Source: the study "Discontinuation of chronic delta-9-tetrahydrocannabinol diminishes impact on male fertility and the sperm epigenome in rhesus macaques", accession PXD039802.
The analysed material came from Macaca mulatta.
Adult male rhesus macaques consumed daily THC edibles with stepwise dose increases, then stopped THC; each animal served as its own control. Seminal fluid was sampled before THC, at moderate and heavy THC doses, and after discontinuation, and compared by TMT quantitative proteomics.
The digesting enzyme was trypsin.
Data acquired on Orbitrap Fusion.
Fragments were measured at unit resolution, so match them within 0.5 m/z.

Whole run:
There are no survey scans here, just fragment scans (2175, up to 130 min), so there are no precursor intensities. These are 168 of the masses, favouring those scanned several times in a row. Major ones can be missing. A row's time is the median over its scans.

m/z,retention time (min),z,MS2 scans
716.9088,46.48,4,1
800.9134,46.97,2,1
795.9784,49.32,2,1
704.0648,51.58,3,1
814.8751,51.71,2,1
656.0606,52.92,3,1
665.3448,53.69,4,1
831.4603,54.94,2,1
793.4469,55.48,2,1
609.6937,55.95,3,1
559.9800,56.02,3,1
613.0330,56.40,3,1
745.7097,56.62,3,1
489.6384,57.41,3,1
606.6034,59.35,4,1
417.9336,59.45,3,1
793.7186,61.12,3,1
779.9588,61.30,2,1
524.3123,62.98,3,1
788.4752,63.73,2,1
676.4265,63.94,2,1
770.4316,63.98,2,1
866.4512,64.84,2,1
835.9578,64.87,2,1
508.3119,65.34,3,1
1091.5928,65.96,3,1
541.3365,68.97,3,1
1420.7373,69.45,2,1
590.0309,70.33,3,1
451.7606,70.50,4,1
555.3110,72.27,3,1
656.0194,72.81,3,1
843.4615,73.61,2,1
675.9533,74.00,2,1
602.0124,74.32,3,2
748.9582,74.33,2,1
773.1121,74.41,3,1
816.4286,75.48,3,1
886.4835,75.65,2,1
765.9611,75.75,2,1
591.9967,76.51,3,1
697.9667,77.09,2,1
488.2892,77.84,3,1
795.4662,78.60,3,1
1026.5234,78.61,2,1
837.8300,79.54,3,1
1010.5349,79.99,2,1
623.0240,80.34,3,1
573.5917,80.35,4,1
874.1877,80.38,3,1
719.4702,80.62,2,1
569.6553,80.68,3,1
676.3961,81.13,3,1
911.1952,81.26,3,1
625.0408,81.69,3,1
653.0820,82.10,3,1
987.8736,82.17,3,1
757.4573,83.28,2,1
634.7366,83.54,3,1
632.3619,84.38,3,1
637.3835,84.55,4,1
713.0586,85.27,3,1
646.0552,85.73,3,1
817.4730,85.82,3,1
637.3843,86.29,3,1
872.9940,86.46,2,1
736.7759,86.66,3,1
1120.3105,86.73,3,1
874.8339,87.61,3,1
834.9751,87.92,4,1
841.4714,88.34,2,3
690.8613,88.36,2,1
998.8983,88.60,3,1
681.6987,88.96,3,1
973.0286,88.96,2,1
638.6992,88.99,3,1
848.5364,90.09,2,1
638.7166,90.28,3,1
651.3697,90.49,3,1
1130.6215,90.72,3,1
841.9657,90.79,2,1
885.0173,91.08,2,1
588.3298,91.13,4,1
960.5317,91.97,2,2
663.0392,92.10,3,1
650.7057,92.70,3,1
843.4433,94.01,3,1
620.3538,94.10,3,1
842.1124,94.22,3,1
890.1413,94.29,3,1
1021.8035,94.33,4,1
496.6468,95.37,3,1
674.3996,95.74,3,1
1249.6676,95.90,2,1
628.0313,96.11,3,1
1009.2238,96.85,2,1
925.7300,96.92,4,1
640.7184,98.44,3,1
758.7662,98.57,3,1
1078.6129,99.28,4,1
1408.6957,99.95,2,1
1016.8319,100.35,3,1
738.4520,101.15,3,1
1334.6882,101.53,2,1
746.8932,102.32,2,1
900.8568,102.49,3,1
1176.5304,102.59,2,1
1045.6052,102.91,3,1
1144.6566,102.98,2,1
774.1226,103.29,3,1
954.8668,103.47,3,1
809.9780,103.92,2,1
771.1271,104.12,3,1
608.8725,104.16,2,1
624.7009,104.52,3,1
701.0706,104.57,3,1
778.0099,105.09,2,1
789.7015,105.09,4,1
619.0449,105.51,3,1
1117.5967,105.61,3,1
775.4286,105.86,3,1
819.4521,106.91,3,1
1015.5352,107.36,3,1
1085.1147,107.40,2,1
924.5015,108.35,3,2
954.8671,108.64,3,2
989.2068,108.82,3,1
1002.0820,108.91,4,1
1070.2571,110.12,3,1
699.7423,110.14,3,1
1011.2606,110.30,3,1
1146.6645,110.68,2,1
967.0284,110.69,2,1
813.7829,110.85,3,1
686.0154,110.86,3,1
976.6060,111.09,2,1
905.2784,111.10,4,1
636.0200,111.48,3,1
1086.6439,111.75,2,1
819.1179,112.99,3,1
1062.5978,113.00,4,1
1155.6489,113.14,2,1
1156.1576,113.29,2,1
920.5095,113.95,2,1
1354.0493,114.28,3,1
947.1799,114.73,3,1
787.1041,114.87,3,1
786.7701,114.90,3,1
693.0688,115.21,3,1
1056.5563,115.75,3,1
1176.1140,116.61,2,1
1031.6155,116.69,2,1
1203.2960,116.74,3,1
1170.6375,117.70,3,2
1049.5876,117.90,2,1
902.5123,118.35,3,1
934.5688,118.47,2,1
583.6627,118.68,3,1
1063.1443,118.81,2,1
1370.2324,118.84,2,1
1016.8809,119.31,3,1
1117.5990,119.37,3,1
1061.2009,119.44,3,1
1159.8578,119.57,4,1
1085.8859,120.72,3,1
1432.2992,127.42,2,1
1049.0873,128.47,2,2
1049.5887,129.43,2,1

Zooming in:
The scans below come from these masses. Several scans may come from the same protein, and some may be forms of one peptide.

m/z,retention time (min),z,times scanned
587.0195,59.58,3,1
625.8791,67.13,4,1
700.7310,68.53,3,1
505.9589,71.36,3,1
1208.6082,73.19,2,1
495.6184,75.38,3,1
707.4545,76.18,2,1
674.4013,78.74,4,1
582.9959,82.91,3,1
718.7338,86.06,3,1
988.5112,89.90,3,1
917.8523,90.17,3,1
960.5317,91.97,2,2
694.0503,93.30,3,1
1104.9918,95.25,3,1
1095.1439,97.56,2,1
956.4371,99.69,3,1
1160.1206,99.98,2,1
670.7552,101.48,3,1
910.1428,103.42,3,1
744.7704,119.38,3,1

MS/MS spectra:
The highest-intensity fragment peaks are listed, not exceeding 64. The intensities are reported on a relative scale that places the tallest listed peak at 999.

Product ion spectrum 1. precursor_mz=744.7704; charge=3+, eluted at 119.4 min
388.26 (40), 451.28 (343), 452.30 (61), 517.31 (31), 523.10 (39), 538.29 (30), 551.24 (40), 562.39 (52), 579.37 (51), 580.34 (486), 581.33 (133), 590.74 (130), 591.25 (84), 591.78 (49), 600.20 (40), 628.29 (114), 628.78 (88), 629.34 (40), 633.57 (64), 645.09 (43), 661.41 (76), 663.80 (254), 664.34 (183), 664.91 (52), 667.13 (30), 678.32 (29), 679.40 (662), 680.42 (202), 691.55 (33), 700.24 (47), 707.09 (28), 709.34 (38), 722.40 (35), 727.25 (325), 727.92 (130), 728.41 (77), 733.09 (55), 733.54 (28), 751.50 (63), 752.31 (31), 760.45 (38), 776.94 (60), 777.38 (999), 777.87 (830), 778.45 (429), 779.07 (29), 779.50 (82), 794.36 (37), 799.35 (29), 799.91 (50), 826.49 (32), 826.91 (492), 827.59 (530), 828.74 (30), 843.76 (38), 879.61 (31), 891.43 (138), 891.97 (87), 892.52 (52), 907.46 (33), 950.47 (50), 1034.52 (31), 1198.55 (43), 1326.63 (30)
Candidate: [TMTpro]-FVTVQATFGAQVVEK[TMTpro] (confidence 0.99)
From: Complement C3 (C3, H9EXI6)
Explained peaks:
451.28: y1
580.34: y2
679.40: y3
778.45: y4
551.24: b2
751.50: b4
879.61: b5
950.47: b6
628.29: b9²⁺
1326.63: b10
663.80: b10²⁺
727.92: b11²⁺
777.38: b12²⁺
826.91: b13²⁺
891.97: b14²⁺
562.39: y2-H2O
661.41: y3-H2O
760.45: y4-H2O
581.33: y2+i
680.42: y3+i
752.31: b4+i

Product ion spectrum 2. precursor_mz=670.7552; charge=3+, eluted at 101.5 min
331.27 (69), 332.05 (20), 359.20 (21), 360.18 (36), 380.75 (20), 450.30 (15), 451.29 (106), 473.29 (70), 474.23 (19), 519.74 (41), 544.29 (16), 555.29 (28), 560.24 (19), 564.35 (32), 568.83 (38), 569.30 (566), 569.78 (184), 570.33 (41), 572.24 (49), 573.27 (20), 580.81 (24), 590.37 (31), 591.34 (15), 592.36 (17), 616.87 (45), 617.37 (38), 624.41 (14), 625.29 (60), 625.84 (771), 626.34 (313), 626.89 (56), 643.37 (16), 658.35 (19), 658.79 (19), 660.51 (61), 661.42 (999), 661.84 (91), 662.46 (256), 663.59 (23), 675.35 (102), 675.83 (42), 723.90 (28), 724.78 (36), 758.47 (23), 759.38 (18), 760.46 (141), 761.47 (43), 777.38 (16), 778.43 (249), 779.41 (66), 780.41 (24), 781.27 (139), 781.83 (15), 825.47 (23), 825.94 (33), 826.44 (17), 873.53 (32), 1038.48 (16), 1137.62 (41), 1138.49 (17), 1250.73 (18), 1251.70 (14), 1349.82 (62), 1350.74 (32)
Candidate: [TMTpro]-SSLSVPYVIVPLK[TMTpro] (confidence 0.99)
From: Complement C3 (C3, H9EXI6)
Explained peaks:
451.29: y1
661.42: y3
331.27: y3²⁺
760.46: y4
873.53: y5
592.36: b3
778.43: b5
519.74: b7²⁺
1137.62: b8
569.30: b8²⁺
1250.73: b9
625.84: b9²⁺
1349.82: b10
675.35: b10²⁺
723.90: b11²⁺
761.47: y4+i
779.41: b5+i
1138.49: b8+i
1251.70: b9+i
1350.74: b10+i

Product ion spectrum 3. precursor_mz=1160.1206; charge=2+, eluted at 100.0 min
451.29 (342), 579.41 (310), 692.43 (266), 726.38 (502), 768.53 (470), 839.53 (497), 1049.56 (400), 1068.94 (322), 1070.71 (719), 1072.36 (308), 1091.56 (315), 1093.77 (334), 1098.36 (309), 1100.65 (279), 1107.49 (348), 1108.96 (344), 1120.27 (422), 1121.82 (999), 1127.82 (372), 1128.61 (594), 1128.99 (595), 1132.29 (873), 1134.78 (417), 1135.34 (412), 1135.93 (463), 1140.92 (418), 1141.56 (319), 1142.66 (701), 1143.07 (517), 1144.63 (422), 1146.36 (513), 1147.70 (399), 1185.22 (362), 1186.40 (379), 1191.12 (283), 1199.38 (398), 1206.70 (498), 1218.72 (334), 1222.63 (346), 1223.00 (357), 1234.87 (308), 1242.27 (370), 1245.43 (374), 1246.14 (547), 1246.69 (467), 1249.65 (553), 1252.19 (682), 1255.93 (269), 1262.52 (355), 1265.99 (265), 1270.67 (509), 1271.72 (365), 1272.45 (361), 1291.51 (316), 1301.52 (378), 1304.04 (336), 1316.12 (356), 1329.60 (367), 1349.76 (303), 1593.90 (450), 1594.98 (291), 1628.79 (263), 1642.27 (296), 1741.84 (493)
Candidate: [TMTpro]-C[Carbamidomethyl]SSSPLLEAC[Carbamidomethyl]AFLQK[TMTpro] (confidence 0.99)
From: Lactotransferrin (LTF, F7BYZ5)
Explained peaks:
451.29: y1
579.41: y2
692.43: y3
839.53: y4
1070.71: y6
1141.56: y7
1270.67: y8
1593.90: y11
726.38: b4
1049.56: b7
1249.65: b9
1271.72: y8+i
1594.98: y11+i

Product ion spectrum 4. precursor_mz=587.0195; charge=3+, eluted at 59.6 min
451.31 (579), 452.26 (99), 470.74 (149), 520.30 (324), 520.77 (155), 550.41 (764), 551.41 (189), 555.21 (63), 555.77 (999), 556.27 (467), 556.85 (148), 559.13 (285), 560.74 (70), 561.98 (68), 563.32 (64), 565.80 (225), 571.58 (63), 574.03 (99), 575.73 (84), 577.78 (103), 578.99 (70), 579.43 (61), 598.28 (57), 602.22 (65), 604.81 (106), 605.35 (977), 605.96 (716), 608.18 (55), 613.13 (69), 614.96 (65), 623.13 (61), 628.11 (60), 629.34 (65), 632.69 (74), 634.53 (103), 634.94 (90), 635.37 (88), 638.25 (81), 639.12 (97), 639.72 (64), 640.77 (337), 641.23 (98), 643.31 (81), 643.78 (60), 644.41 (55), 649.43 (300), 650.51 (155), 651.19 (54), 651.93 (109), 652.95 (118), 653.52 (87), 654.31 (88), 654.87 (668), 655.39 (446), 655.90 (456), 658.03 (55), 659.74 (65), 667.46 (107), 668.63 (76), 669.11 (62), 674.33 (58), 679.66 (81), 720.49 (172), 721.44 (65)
Candidate: [TMTpro]-THYYAVAVVK[TMTpro] (confidence 0.98)
From: Lactotransferrin (LTF, F7BYZ5)
Explained peaks:
451.31: y1
550.41: y2
649.43: y3
720.49: y4
470.74: b5²⁺
520.30: b6²⁺
555.77: b7²⁺
605.35: b8²⁺
654.87: b9²⁺
452.26: y1+i
551.41: y2+i
650.51: y3+i
721.44: y4+i

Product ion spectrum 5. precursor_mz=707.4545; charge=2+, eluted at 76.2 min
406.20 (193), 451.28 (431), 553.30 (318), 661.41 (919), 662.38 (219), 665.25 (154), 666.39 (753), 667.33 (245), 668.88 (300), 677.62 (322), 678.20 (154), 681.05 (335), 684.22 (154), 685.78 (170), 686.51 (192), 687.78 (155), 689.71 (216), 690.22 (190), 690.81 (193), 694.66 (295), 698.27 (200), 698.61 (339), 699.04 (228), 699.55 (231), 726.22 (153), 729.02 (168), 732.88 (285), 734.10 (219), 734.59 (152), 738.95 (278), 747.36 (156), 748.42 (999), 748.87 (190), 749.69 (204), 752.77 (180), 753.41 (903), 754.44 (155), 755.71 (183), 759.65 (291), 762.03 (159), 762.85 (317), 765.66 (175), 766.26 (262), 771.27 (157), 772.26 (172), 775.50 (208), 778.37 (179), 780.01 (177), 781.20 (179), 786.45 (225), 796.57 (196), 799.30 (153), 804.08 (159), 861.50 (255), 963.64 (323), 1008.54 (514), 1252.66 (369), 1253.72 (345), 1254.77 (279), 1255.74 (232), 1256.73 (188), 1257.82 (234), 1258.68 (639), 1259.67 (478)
Candidate: [TMTpro]-TFISPIK[TMTpro] (confidence 0.98)
From: Complement C3 (C3, H9EXI6)
Explained peaks:
451.28: y1
661.41: y3
748.42: y4
861.50: y5
1008.54: y6
406.20: b1
553.30: b2
666.39: b3
753.41: b4
963.64: b6
698.61: precursor-H2O²⁺
662.38: y3+i
667.33: b3+i
754.44: b4+i

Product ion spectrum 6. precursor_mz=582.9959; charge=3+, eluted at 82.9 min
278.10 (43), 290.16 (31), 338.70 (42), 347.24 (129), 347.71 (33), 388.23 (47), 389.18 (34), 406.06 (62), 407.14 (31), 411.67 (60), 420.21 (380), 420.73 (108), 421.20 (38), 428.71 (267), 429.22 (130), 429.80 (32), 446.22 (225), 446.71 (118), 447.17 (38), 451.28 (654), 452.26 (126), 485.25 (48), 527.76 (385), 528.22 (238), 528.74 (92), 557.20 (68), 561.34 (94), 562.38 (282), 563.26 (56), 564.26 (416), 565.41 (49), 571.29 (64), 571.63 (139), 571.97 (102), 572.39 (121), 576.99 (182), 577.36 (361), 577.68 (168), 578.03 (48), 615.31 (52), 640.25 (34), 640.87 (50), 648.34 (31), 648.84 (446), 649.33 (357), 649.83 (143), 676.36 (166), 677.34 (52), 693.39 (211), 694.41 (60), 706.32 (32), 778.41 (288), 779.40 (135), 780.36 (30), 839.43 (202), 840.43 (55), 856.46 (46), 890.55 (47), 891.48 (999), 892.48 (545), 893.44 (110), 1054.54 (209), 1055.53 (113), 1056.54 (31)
Candidate: [TMTpro]-FYYIYNQK[TMTpro] (confidence 0.99)
From: Complement C3 (C3, H9EXI6)
Explained peaks:
451.28: y1
290.16: y2²⁺
693.39: y3
347.24: y3²⁺
856.46: y4
428.71: y4²⁺
485.25: y5²⁺
648.34: y7²⁺
615.31: b2
778.41: b3
891.48: b4
446.22: b4²⁺
1054.54: b5
527.76: b5²⁺
649.33: b7²⁺
561.34: y2-H2O
562.38: y2-NH3
676.36: y3-NH3
839.43: y4-NH3
577.36: precursor-H2O³⁺
563.26: y2-NH3+i
677.34: y3-NH3+i
694.41: y3+i
779.40: b3+i
840.43: y4-NH3+i
892.48: b4+i
1055.53: b5+i

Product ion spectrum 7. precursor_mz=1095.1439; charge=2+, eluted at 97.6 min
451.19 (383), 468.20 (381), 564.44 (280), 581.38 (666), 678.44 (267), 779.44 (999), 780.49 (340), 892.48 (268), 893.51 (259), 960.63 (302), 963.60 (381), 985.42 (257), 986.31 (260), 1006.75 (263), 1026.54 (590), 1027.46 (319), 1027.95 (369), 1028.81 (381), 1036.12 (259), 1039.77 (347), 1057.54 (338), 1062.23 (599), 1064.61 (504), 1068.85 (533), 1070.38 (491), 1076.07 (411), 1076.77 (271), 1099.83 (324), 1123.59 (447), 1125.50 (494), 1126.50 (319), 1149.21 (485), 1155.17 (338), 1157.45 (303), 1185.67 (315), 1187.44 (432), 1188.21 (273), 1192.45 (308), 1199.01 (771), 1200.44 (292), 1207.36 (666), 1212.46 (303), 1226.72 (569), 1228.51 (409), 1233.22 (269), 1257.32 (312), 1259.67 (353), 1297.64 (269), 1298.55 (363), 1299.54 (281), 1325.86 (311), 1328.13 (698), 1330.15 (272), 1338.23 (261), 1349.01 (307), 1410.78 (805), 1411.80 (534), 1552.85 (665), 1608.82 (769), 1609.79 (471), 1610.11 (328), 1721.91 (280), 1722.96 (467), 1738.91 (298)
Candidate: [TMTpro]-YLGPQYVTAITNLK[TMTpro] (confidence 0.99)
From: Lactotransferrin (LTF, F7BYZ5)
Explained peaks:
451.19: y1
564.44: y2
678.44: y3
779.44: y4
892.48: y5
963.60: y6
1064.61: y7
1608.82: y12
468.20: b1
581.38: b2
1026.54: b6
1125.50: b7
1226.72: b8
1297.64: b9
1410.78: b10
1738.91: b13
1721.91: y13 or b13-NH3
780.49: y4+i
1027.46: b6+i
1126.50: b7+i
1411.80: b10+i
1609.79: y12+i

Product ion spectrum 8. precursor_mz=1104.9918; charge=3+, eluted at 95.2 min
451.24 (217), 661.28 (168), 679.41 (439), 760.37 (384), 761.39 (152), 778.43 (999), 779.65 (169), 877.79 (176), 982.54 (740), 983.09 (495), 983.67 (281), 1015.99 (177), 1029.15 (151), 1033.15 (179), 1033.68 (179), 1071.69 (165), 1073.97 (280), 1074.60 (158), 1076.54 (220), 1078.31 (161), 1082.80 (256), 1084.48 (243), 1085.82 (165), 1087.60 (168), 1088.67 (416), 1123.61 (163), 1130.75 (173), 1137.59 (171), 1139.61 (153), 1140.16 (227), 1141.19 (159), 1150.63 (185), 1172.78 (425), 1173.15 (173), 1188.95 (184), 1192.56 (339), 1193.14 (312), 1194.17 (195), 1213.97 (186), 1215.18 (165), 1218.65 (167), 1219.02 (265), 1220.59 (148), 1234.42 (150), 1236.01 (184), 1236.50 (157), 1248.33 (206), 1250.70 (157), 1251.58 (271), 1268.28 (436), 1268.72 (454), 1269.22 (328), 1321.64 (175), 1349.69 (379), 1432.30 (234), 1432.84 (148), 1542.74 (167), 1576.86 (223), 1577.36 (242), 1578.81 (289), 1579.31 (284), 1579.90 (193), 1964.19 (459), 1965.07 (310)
Against scan 2, the neutral mass is about 1302.71 Da heavier. The peaks in common include scan 2's b8, b9 and b10. Shifted by that mass, divided by the ion's charge: that scan's y3 to 1964.19 (y12 here), y3²⁺ to 982.54 (y12²⁺ here).
Candidate: [TMTpro]-SSLSVPYVIVPLK[TMTpro]TGQQEVEVK[TMTpro] (confidence 0.99)
From: Complement C3 (C3, H9EXI6)
Explained peaks:
1220.59: y8
1321.64: y9
877.79: y10²⁺
1964.19: y12
982.54: y12²⁺
1088.67: y14²⁺
1137.59: b8
1250.70: b9
1349.69: b10
1140.16: b16²⁺
1432.30: b21²⁺
1130.75: b16-H2O²⁺
451.24: y1 or a2
679.41: y3 or b4
778.43: y4 or b5
1268.28: y17²⁺ or b18²⁺
1965.07: y12+i

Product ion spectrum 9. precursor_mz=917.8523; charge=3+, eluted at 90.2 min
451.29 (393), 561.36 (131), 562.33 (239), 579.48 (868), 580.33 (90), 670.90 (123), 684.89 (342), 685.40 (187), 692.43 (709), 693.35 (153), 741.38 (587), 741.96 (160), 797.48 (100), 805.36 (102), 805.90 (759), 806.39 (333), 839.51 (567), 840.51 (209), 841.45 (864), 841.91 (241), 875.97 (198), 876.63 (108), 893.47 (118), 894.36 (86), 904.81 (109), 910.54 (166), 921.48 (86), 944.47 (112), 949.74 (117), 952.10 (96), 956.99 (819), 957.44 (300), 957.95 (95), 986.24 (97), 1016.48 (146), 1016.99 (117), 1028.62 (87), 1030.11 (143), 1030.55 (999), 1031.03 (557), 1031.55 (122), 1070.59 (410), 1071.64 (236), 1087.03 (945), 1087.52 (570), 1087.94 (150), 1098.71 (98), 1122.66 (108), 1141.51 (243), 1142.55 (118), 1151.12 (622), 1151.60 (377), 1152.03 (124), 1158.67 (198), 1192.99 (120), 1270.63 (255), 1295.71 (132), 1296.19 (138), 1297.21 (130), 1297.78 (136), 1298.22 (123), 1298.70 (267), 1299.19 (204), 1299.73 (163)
Against scan 3, the neutral mass is about 432.31 Da heavier. The peaks in common include scan 3's y1, y2, y3, y4, y6 and y8. Shifted by that mass: scan 3's b4 to 1158.67 (b5 here).
Candidate: [TMTpro]-K[TMTpro]C[Carbamidomethyl]SSSPLLEAC[Carbamidomethyl]AFLQK[TMTpro] (confidence 0.99)
From: Lactotransferrin (LTF, F7BYZ5)
Explained peaks:
451.29: y1
579.48: y2
692.43: y3
839.51: y4
910.54: y5
1070.59: y6
1270.63: y8
1158.67: b5
684.89: b7²⁺
741.38: b8²⁺
805.90: b9²⁺
841.91: b10²⁺
921.48: b11²⁺
956.99: b12²⁺
1030.55: b13²⁺
1087.03: b14²⁺
1151.12: b15²⁺
561.36: y2-H2O
562.33: y2-NH3
893.47: y5-NH3
1141.51: y7 or b5-NH3
580.33: y2+i
693.35: y3+i
840.51: y4+i
894.36: y5-NH3+i

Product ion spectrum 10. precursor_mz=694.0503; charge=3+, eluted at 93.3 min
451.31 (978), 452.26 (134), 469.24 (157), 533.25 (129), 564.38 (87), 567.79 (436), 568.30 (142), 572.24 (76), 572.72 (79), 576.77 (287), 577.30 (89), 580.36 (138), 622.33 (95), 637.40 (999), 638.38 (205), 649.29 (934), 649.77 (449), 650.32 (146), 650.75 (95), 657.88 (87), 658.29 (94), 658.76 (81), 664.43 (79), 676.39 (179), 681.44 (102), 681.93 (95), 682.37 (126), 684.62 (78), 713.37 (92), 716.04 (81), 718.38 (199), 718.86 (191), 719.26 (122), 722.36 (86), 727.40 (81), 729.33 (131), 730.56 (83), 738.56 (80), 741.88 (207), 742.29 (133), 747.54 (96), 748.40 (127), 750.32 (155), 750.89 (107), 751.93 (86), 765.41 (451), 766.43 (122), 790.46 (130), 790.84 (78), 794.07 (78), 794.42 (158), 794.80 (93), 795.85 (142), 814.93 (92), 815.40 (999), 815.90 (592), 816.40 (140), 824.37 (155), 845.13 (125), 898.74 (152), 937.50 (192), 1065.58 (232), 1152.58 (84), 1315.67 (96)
Candidate: [TMTpro]-YNELLQSYQWK[TMTpro] (confidence 0.99)
From: Clusterin (CLU, A0A5F7ZJ02)
Explained peaks:
451.31: y1
637.40: y2
765.41: y3
572.72: y6²⁺
824.37: b4
937.50: b5
469.24: b5²⁺
1065.58: b6
533.25: b6²⁺
1152.58: b7
576.77: b7²⁺
1315.67: b8
658.29: b8²⁺
722.36: b9²⁺
815.40: b10²⁺
748.40: y3-NH3
567.79: b7-H2O²⁺
649.29: b8-H2O²⁺
713.37: b9-H2O²⁺
452.26: y1+i
638.38: y2+i
766.43: y3+i

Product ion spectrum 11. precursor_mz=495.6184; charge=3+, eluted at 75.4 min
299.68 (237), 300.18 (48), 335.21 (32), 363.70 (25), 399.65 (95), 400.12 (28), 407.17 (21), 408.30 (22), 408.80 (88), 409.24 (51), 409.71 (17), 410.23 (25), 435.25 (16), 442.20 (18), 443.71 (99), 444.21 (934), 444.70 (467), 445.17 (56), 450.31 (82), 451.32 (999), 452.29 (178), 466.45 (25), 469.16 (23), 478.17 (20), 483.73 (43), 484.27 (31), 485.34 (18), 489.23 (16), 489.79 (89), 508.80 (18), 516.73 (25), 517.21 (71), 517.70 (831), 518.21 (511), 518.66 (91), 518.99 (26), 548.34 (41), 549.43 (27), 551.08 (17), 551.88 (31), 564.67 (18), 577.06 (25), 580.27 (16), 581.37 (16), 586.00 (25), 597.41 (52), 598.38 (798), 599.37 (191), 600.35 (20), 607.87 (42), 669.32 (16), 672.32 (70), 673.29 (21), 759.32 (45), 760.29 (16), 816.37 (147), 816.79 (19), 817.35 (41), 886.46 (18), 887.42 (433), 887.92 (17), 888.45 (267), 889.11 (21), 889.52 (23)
Candidate: [TMTpro]-FGYSGAFK[TMTpro] (confidence 0.99)
From: Lactotransferrin (LTF, F7BYZ5)
Explained peaks:
451.32: y1
598.38: y2
299.68: y2²⁺
335.21: y3²⁺
363.70: y4²⁺
407.17: y5²⁺
517.21: y7²⁺
672.32: b3
759.32: b4
816.37: b5
408.80: b5²⁺
887.42: b6
444.21: b6²⁺
518.21: b7²⁺
399.65: b5-H2O²⁺
489.79: precursor-H2O³⁺
599.37: y2+i
673.29: b3+i
760.29: b4+i

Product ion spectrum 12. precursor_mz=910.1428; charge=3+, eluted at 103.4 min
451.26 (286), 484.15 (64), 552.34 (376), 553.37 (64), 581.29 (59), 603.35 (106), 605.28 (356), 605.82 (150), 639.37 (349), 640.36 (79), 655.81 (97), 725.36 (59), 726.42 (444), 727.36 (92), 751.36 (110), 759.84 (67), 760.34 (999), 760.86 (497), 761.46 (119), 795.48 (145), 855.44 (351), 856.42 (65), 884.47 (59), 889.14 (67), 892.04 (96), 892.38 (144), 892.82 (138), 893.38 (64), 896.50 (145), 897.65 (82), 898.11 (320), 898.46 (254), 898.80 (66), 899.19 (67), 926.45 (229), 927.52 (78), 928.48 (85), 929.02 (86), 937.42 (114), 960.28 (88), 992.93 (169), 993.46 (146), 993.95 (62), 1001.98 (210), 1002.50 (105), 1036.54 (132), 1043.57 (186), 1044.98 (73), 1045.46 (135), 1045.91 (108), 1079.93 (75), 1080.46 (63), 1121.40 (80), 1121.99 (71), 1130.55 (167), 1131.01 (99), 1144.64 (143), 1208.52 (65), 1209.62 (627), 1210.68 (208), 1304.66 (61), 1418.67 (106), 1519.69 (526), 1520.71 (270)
Candidate: [TMTpro]-YLTLTFTC[Carbamidomethyl]NTPWAESSTK[TMTpro] (confidence 0.99)
From: Dipeptidase 3 (DPEP3, F7G4B9)
Explained peaks:
451.26: y1
552.34: y2
639.37: y3
726.42: y4
855.44: y5
926.45: y6
1209.62: y8
605.28: y8²⁺
655.81: y9²⁺
581.29: b2
795.48: b4
896.50: b5
1043.57: b6
1144.64: b7
1304.66: b8
1418.67: b9
1519.69: b10
760.34: b10²⁺
937.42: b13²⁺
1001.98: b14²⁺
1045.46: b15²⁺
1121.99: y17-H2O²⁺
751.36: b10-H2O²⁺
928.48: b13-H2O²⁺
992.93: b14-H2O²⁺
1036.54: b15-H2O²⁺
1079.93: b16-H2O²⁺
1130.55: b17-H2O²⁺
640.36: y3+i
727.36: y4+i
856.42: y5+i
897.65: b5+i
927.52: y6+i
1210.68: y8+i
1520.71: b10+i

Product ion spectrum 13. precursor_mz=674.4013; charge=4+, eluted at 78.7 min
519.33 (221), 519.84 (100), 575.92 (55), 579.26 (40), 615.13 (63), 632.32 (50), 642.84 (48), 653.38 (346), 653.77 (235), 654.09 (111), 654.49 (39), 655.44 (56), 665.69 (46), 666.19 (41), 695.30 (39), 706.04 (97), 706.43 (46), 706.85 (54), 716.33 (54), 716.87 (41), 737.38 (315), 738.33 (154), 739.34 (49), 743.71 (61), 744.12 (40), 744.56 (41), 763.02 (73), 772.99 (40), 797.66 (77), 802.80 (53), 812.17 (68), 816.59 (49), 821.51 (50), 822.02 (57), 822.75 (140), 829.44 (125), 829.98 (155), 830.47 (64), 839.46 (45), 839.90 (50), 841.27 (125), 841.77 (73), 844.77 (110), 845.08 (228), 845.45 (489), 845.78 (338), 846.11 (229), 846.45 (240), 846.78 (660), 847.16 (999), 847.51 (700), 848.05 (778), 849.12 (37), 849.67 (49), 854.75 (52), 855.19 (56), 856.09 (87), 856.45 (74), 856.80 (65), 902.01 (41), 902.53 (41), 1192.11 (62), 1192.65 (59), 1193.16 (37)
Candidate: [TMTpro]-GQK[TMTpro]DLLFK[TMTpro]DSAIGFSR (confidence 0.90)
From: Lactotransferrin (LTF, F7BYZ5)
Explained peaks:
579.26: y5
737.38: y7
642.84: y9²⁺
829.98: y12²⁺
519.33: b4²⁺
706.04: b7²⁺
653.38: b9³⁺
841.27: b15³⁺
738.33: y7+i

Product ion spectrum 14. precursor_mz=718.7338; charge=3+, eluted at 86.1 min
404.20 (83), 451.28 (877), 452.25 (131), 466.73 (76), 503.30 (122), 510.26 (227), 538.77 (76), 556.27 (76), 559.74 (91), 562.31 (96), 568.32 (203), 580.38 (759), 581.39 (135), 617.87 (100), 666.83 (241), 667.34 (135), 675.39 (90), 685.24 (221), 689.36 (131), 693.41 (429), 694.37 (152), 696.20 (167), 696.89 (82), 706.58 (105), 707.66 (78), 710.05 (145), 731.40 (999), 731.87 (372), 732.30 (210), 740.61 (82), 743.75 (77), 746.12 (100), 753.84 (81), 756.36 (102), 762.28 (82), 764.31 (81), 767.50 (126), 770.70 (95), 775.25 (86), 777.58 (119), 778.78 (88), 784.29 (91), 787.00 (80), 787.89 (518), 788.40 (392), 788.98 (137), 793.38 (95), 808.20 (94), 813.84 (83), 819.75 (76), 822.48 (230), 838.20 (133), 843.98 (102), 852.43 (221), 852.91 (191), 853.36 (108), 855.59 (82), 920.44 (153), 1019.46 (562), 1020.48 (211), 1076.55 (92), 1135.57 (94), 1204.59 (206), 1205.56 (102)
Candidate: [TMTpro]-VVWC[Carbamidomethyl]AVGQQELEK[TMTpro] (confidence 0.99)
From: Lactotransferrin (LTF, F7BYZ5)
Explained peaks:
451.28: y1
580.38: y2
693.41: y3
822.48: y4
1135.57: y7
568.32: y7²⁺
617.87: y8²⁺
404.20: b1
503.30: b2
689.36: b3
920.44: b5
1019.46: b6
510.26: b6²⁺
1076.55: b7
538.77: b7²⁺
1204.59: b8
666.83: b9²⁺
731.40: b10²⁺
787.89: b11²⁺
852.43: b12²⁺
562.31: y2-H2O
675.39: y3-H2O
466.73: y5-H2O²⁺
452.25: y1+i
581.39: y2+i
694.37: y3+i
1020.48: b6+i
1205.56: b8+i

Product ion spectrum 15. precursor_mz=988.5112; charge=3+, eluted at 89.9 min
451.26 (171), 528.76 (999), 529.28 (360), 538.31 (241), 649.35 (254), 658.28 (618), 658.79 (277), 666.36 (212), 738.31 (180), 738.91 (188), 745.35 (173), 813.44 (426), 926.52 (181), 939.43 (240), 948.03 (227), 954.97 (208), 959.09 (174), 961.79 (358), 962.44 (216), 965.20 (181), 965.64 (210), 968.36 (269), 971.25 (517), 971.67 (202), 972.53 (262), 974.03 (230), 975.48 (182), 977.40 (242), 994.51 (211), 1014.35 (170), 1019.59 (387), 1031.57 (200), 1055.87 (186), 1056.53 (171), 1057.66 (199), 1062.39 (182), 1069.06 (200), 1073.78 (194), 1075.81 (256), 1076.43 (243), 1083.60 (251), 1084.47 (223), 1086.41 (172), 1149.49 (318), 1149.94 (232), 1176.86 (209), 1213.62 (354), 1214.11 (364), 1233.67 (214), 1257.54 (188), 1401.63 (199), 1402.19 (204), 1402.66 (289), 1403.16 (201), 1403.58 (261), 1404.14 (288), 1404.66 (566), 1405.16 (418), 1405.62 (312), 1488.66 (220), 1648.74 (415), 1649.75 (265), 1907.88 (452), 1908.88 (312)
Candidate: [TMTpro]-FGK[TMTpro]N[Deamidated]GSDC[Carbamidomethyl]PGTFC[Carbamidomethyl]LFQSK[TMTpro] (confidence 0.95)
From: Lactotransferrin (LTF, F7BYZ5)
Explained peaks:
451.26: y1
538.31: y2
666.36: y3
813.44: y4
926.52: y5
1086.41: y6
1233.67: y7
1488.66: y10
745.35: y10²⁺
1648.74: y11
1907.88: y14
1056.53: b4
528.76: b4²⁺
658.28: b7²⁺
738.31: b8²⁺
939.43: b12²⁺
1019.59: b13²⁺
1075.81: b14²⁺
1149.49: b15²⁺
1213.62: b16²⁺
1257.54: b17²⁺
649.35: y3-NH3 or b7-H2O²⁺
1649.75: y11+i
1908.88: y14+i

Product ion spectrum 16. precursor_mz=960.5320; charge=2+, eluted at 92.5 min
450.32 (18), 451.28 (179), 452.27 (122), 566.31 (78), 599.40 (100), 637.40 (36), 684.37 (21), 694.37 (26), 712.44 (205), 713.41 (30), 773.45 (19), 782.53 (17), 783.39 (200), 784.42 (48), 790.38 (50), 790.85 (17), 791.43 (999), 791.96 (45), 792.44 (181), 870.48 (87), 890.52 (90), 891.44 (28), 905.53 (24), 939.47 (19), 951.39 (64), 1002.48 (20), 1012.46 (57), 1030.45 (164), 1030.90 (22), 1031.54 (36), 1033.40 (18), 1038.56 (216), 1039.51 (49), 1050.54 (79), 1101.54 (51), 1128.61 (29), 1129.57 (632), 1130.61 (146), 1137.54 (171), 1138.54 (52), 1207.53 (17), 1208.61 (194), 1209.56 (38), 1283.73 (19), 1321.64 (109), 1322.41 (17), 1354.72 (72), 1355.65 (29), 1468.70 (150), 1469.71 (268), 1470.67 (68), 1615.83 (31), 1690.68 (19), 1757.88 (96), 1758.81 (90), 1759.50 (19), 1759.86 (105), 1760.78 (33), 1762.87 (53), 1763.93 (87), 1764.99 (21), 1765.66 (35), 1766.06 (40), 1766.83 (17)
Candidate: [TMTpro]-FFLASC[Carbamidomethyl]VPGADK[TMTpro] (confidence 0.99)
From: Lactotransferrin (LTF, F7BYZ5)
Explained peaks:
451.28: y1
566.31: y2
637.40: y3
791.43: y5
890.52: y6
1050.54: y7
1137.54: y8
1208.61: y9
1321.64: y10
1468.70: y11
452.27: b1
599.40: b2
712.44: b3
783.39: b4
870.48: b5
1030.45: b6
1129.57: b7
1283.73: b9
1354.72: b10
1469.71: b11
773.45: y5-H2O
1012.46: b6-H2O
684.37: a3
1002.48: a6
1101.54: a7
713.41: b3+i
784.42: b4+i
891.44: y6+i
1130.61: b7+i
1138.54: y8+i
1209.56: y9+i
1355.65: b10+i
1470.67: b11+i

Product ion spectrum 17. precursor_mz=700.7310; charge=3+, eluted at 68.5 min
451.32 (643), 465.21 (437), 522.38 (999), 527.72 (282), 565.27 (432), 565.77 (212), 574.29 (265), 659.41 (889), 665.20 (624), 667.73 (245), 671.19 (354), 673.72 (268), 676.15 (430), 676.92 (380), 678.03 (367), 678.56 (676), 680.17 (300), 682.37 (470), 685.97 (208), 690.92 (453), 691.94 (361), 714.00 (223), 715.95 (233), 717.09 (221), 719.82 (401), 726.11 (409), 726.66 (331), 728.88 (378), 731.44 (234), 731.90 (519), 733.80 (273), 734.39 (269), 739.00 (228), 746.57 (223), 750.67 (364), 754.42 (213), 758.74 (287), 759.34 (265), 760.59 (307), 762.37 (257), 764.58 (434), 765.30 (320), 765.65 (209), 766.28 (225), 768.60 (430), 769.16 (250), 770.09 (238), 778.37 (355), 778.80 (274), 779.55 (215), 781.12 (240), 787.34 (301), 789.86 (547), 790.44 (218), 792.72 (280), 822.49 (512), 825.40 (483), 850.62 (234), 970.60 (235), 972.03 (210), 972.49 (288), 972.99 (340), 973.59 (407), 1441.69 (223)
Candidate: [TMTpro]-GQGTLSVVTMYHAK[TMTpro] (confidence 0.90)
From: Complement C3 (C3, H9EXI6)
Explained peaks:
451.32: y1
522.38: y2
659.41: y3
822.49: y4
527.72: y6²⁺
574.29: b9²⁺
1441.69: b11
789.86: b12²⁺
825.40: b13²⁺
781.12: b12-H2O²⁺

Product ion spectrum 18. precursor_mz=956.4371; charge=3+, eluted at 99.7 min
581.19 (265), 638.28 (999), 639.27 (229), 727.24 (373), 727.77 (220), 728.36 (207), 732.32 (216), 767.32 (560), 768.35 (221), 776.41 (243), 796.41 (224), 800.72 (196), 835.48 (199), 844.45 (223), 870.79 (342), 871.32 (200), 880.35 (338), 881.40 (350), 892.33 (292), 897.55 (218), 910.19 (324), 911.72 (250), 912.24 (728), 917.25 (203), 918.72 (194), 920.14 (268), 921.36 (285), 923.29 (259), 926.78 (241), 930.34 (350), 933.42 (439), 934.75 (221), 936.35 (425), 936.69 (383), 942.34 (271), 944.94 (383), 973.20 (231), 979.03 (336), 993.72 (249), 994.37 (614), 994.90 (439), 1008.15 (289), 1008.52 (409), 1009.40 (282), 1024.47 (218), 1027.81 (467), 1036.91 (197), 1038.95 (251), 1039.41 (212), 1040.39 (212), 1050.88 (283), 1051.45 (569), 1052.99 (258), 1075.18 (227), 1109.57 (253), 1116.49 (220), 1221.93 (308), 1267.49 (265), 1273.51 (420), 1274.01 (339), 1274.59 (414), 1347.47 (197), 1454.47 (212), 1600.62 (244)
Candidate: [TMTpro]-NQGQC[Carbamidomethyl]GSC[Carbamidomethyl]WAFSATGALEGQMFR (confidence 0.90)
From: Cathepsin L1 preproprotein (CTSL1, H9EX37)
Explained peaks:
581.19: y4
638.28: y5
767.32: y6
880.35: y7
1008.52: y9
1109.57: y10
1267.49: y12
732.32: b4
892.33: b5
1600.62: b11
800.72: b11²⁺
844.45: b12²⁺
930.34: b14²⁺
994.37: b16²⁺
1051.45: b17²⁺
1273.51: b21²⁺
835.48: b12-H2O²⁺
870.79: b13-H2O²⁺
921.36: a6 or b14-H2O²⁺
639.27: y5+i
768.35: y6+i
1009.40: y9+i

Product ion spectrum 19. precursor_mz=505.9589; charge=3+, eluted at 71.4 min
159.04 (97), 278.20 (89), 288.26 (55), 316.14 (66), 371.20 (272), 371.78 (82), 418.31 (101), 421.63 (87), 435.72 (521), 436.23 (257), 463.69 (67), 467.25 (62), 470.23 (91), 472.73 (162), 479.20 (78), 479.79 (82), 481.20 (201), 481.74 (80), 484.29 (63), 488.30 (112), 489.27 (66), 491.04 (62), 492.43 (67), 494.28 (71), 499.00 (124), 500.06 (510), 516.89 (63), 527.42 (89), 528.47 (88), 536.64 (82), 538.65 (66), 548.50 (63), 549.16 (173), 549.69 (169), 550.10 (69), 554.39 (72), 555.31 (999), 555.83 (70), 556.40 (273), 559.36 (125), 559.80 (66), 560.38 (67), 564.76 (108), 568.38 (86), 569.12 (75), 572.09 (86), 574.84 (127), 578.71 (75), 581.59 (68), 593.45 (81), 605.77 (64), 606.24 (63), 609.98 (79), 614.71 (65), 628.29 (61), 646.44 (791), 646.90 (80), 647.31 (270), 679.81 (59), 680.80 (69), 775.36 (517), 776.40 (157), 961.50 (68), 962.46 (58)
Candidate: [TMTpro]-IHWESASLLR (confidence 0.99)
From: Complement C3 (C3, H9EXI6)
Explained peaks:
288.26: y2
488.30: y4
559.36: y5
646.44: y6
775.36: y7
961.50: y8
481.20: y8²⁺
418.31: b1
555.31: b2
278.20: b2²⁺
371.20: b3²⁺
435.72: b4²⁺
479.20: b5²⁺
527.42: a2
470.23: b5-H2O²⁺ or y4-H2O
500.06: precursor-H2O³⁺
159.04: imm. W
776.40: y7+i

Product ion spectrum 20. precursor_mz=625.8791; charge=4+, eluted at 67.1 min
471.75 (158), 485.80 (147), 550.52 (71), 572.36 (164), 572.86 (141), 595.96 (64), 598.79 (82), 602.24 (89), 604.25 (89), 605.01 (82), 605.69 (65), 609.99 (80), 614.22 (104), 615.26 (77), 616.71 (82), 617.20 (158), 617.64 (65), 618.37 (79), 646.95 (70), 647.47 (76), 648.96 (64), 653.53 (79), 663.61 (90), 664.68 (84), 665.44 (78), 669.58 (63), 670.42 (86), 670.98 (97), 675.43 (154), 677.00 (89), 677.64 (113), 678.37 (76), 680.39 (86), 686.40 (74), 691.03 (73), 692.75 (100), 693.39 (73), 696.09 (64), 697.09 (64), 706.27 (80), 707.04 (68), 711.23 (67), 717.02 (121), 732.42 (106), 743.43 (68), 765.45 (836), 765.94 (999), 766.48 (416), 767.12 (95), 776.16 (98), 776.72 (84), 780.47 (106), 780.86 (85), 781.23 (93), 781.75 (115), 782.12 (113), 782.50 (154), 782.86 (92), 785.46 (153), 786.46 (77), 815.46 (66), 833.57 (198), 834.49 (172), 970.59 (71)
Candidate: [TMTpro]-LSINTHPSQK[TMTpro]PLSITVR with an M+1 precursor (confidence 0.99)
From: Complement C3 (C3, H9EXI6)
Explained peaks:
785.46: y7
717.02: y10²⁺
765.94: y11²⁺
732.42: b4
833.57: b5
970.59: b6
485.80: b6²⁺
670.42: y6-H2O
815.46: b5-H2O
786.46: y7+i

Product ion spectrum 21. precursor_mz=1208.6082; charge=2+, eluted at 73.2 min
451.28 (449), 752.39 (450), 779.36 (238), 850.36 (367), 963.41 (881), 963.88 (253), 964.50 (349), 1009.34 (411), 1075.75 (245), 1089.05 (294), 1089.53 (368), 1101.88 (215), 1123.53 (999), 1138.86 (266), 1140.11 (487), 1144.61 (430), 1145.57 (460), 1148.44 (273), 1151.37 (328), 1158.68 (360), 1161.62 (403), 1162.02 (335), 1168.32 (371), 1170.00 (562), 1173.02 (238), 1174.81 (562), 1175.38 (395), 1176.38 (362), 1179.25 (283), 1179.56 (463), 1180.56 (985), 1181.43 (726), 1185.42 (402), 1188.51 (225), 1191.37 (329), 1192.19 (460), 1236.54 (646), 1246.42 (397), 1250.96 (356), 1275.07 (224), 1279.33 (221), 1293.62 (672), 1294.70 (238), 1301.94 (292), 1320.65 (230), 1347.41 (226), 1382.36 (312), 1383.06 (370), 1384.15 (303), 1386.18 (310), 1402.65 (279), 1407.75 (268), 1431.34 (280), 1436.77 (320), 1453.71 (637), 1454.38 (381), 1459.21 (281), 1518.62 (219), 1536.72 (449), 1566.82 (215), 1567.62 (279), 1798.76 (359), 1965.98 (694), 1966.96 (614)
Candidate: [TMTpro]-SNLC[Carbamidomethyl]ALC[Carbamidomethyl]IGNEQGEDK[TMTpro] (confidence 0.99)
From: Lactotransferrin (LTF, F7BYZ5)
Explained peaks:
451.28: y1
752.39: y4
1180.56: y8
1293.62: y9
1453.71: y10
1566.82: y11
779.36: b4
850.36: b5
963.41: b6
1236.54: b8
1407.75: b10
1536.72: b11
1965.98: b15
1518.62: b11-H2O
1123.53: y7 or b7
1181.43: y8+i
1294.70: y9+i
1966.96: b15+i

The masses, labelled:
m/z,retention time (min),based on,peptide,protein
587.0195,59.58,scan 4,[TMTpro]-THYYAVAVVK[TMTpro],LTF
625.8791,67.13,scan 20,[TMTpro]-LSINTHPSQK[TMTpro]PLSITVR with an M+1 precursor,Complement C3 (H9EXI6)
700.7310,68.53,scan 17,[TMTpro]-GQGTLSVVTMYHAK[TMTpro],Complement C3 (H9EXI6)
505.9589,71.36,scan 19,[TMTpro]-IHWESASLLR,Complement C3 (H9EXI6)
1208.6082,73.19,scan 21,[TMTpro]-SNLC[Carbamidomethyl]ALC[Carbamidomethyl]IGNEQGEDK[TMTpro],LTF
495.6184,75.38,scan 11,[TMTpro]-FGYSGAFK[TMTpro],LTF
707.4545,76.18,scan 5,[TMTpro]-TFISPIK[TMTpro],Complement C3 (H9EXI6)
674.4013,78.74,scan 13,[TMTpro]-GQK[TMTpro]DLLFK[TMTpro]DSAIGFSR,LTF
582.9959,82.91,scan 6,[TMTpro]-FYYIYNQK[TMTpro],Complement C3 (H9EXI6)
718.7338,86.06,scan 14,[TMTpro]-VVWC[Carbamidomethyl]AVGQQELEK[TMTpro],LTF
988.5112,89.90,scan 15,[TMTpro]-FGK[TMTpro]N[Deamidated]GSDC[Carbamidomethyl]PGTFC[Carbamidomethyl]LFQSK[TMTpro],LTF
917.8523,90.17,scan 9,[TMTpro]-K[TMTpro]C[Carbamidomethyl]SSSPLLEAC[Carbamidomethyl]AFLQK[TMTpro],LTF
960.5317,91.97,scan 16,[TMTpro]-FFLASC[Carbamidomethyl]VPGADK[TMTpro],LTF
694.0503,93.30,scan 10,[TMTpro]-YNELLQSYQWK[TMTpro],CLU
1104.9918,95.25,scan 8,[TMTpro]-SSLSVPYVIVPLK[TMTpro]TGQQEVEVK[TMTpro],Complement C3 (H9EXI6)
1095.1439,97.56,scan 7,[TMTpro]-YLGPQYVTAITNLK[TMTpro],LTF
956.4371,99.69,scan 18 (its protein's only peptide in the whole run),[TMTpro]-NQGQC[Carbamidomethyl]GSC[Carbamidomethyl]WAFSATGALEGQMFR,CTSL1 (rests on one peptide)
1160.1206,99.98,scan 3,[TMTpro]-C[Carbamidomethyl]SSSPLLEAC[Carbamidomethyl]AFLQK[TMTpro],LTF
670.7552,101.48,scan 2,[TMTpro]-SSLSVPYVIVPLK[TMTpro],Complement C3 (H9EXI6)
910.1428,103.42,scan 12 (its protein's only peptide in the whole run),[TMTpro]-YLTLTFTC[Carbamidomethyl]NTPWAESSTK[TMTpro],DPEP3 (rests on one peptide)
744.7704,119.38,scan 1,[TMTpro]-FVTVQATFGAQVVEK[TMTpro],Complement C3 (H9EXI6)

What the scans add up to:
- Scans 1, 2, 5, 6, 8, 17, 19 and 20: 8 peptides of Complement C3 (C3, H9EXI6). These scans cover residues 105-119, 242-249, 409-425, 892-913, 1311-1320, 1338-1351 and 1583-1589 of its 1663 residues.
- Scans 3, 4, 7, 9, 11, 13, 14, 15, 16 and 21: 10 peptides of Lactotransferrin (LTF, F7BYZ5). These scans cover residues 109-118, 171-182, 209-216, 350-365, 401-413, 557-572, 676-693 and 718-747 of its 747 residues.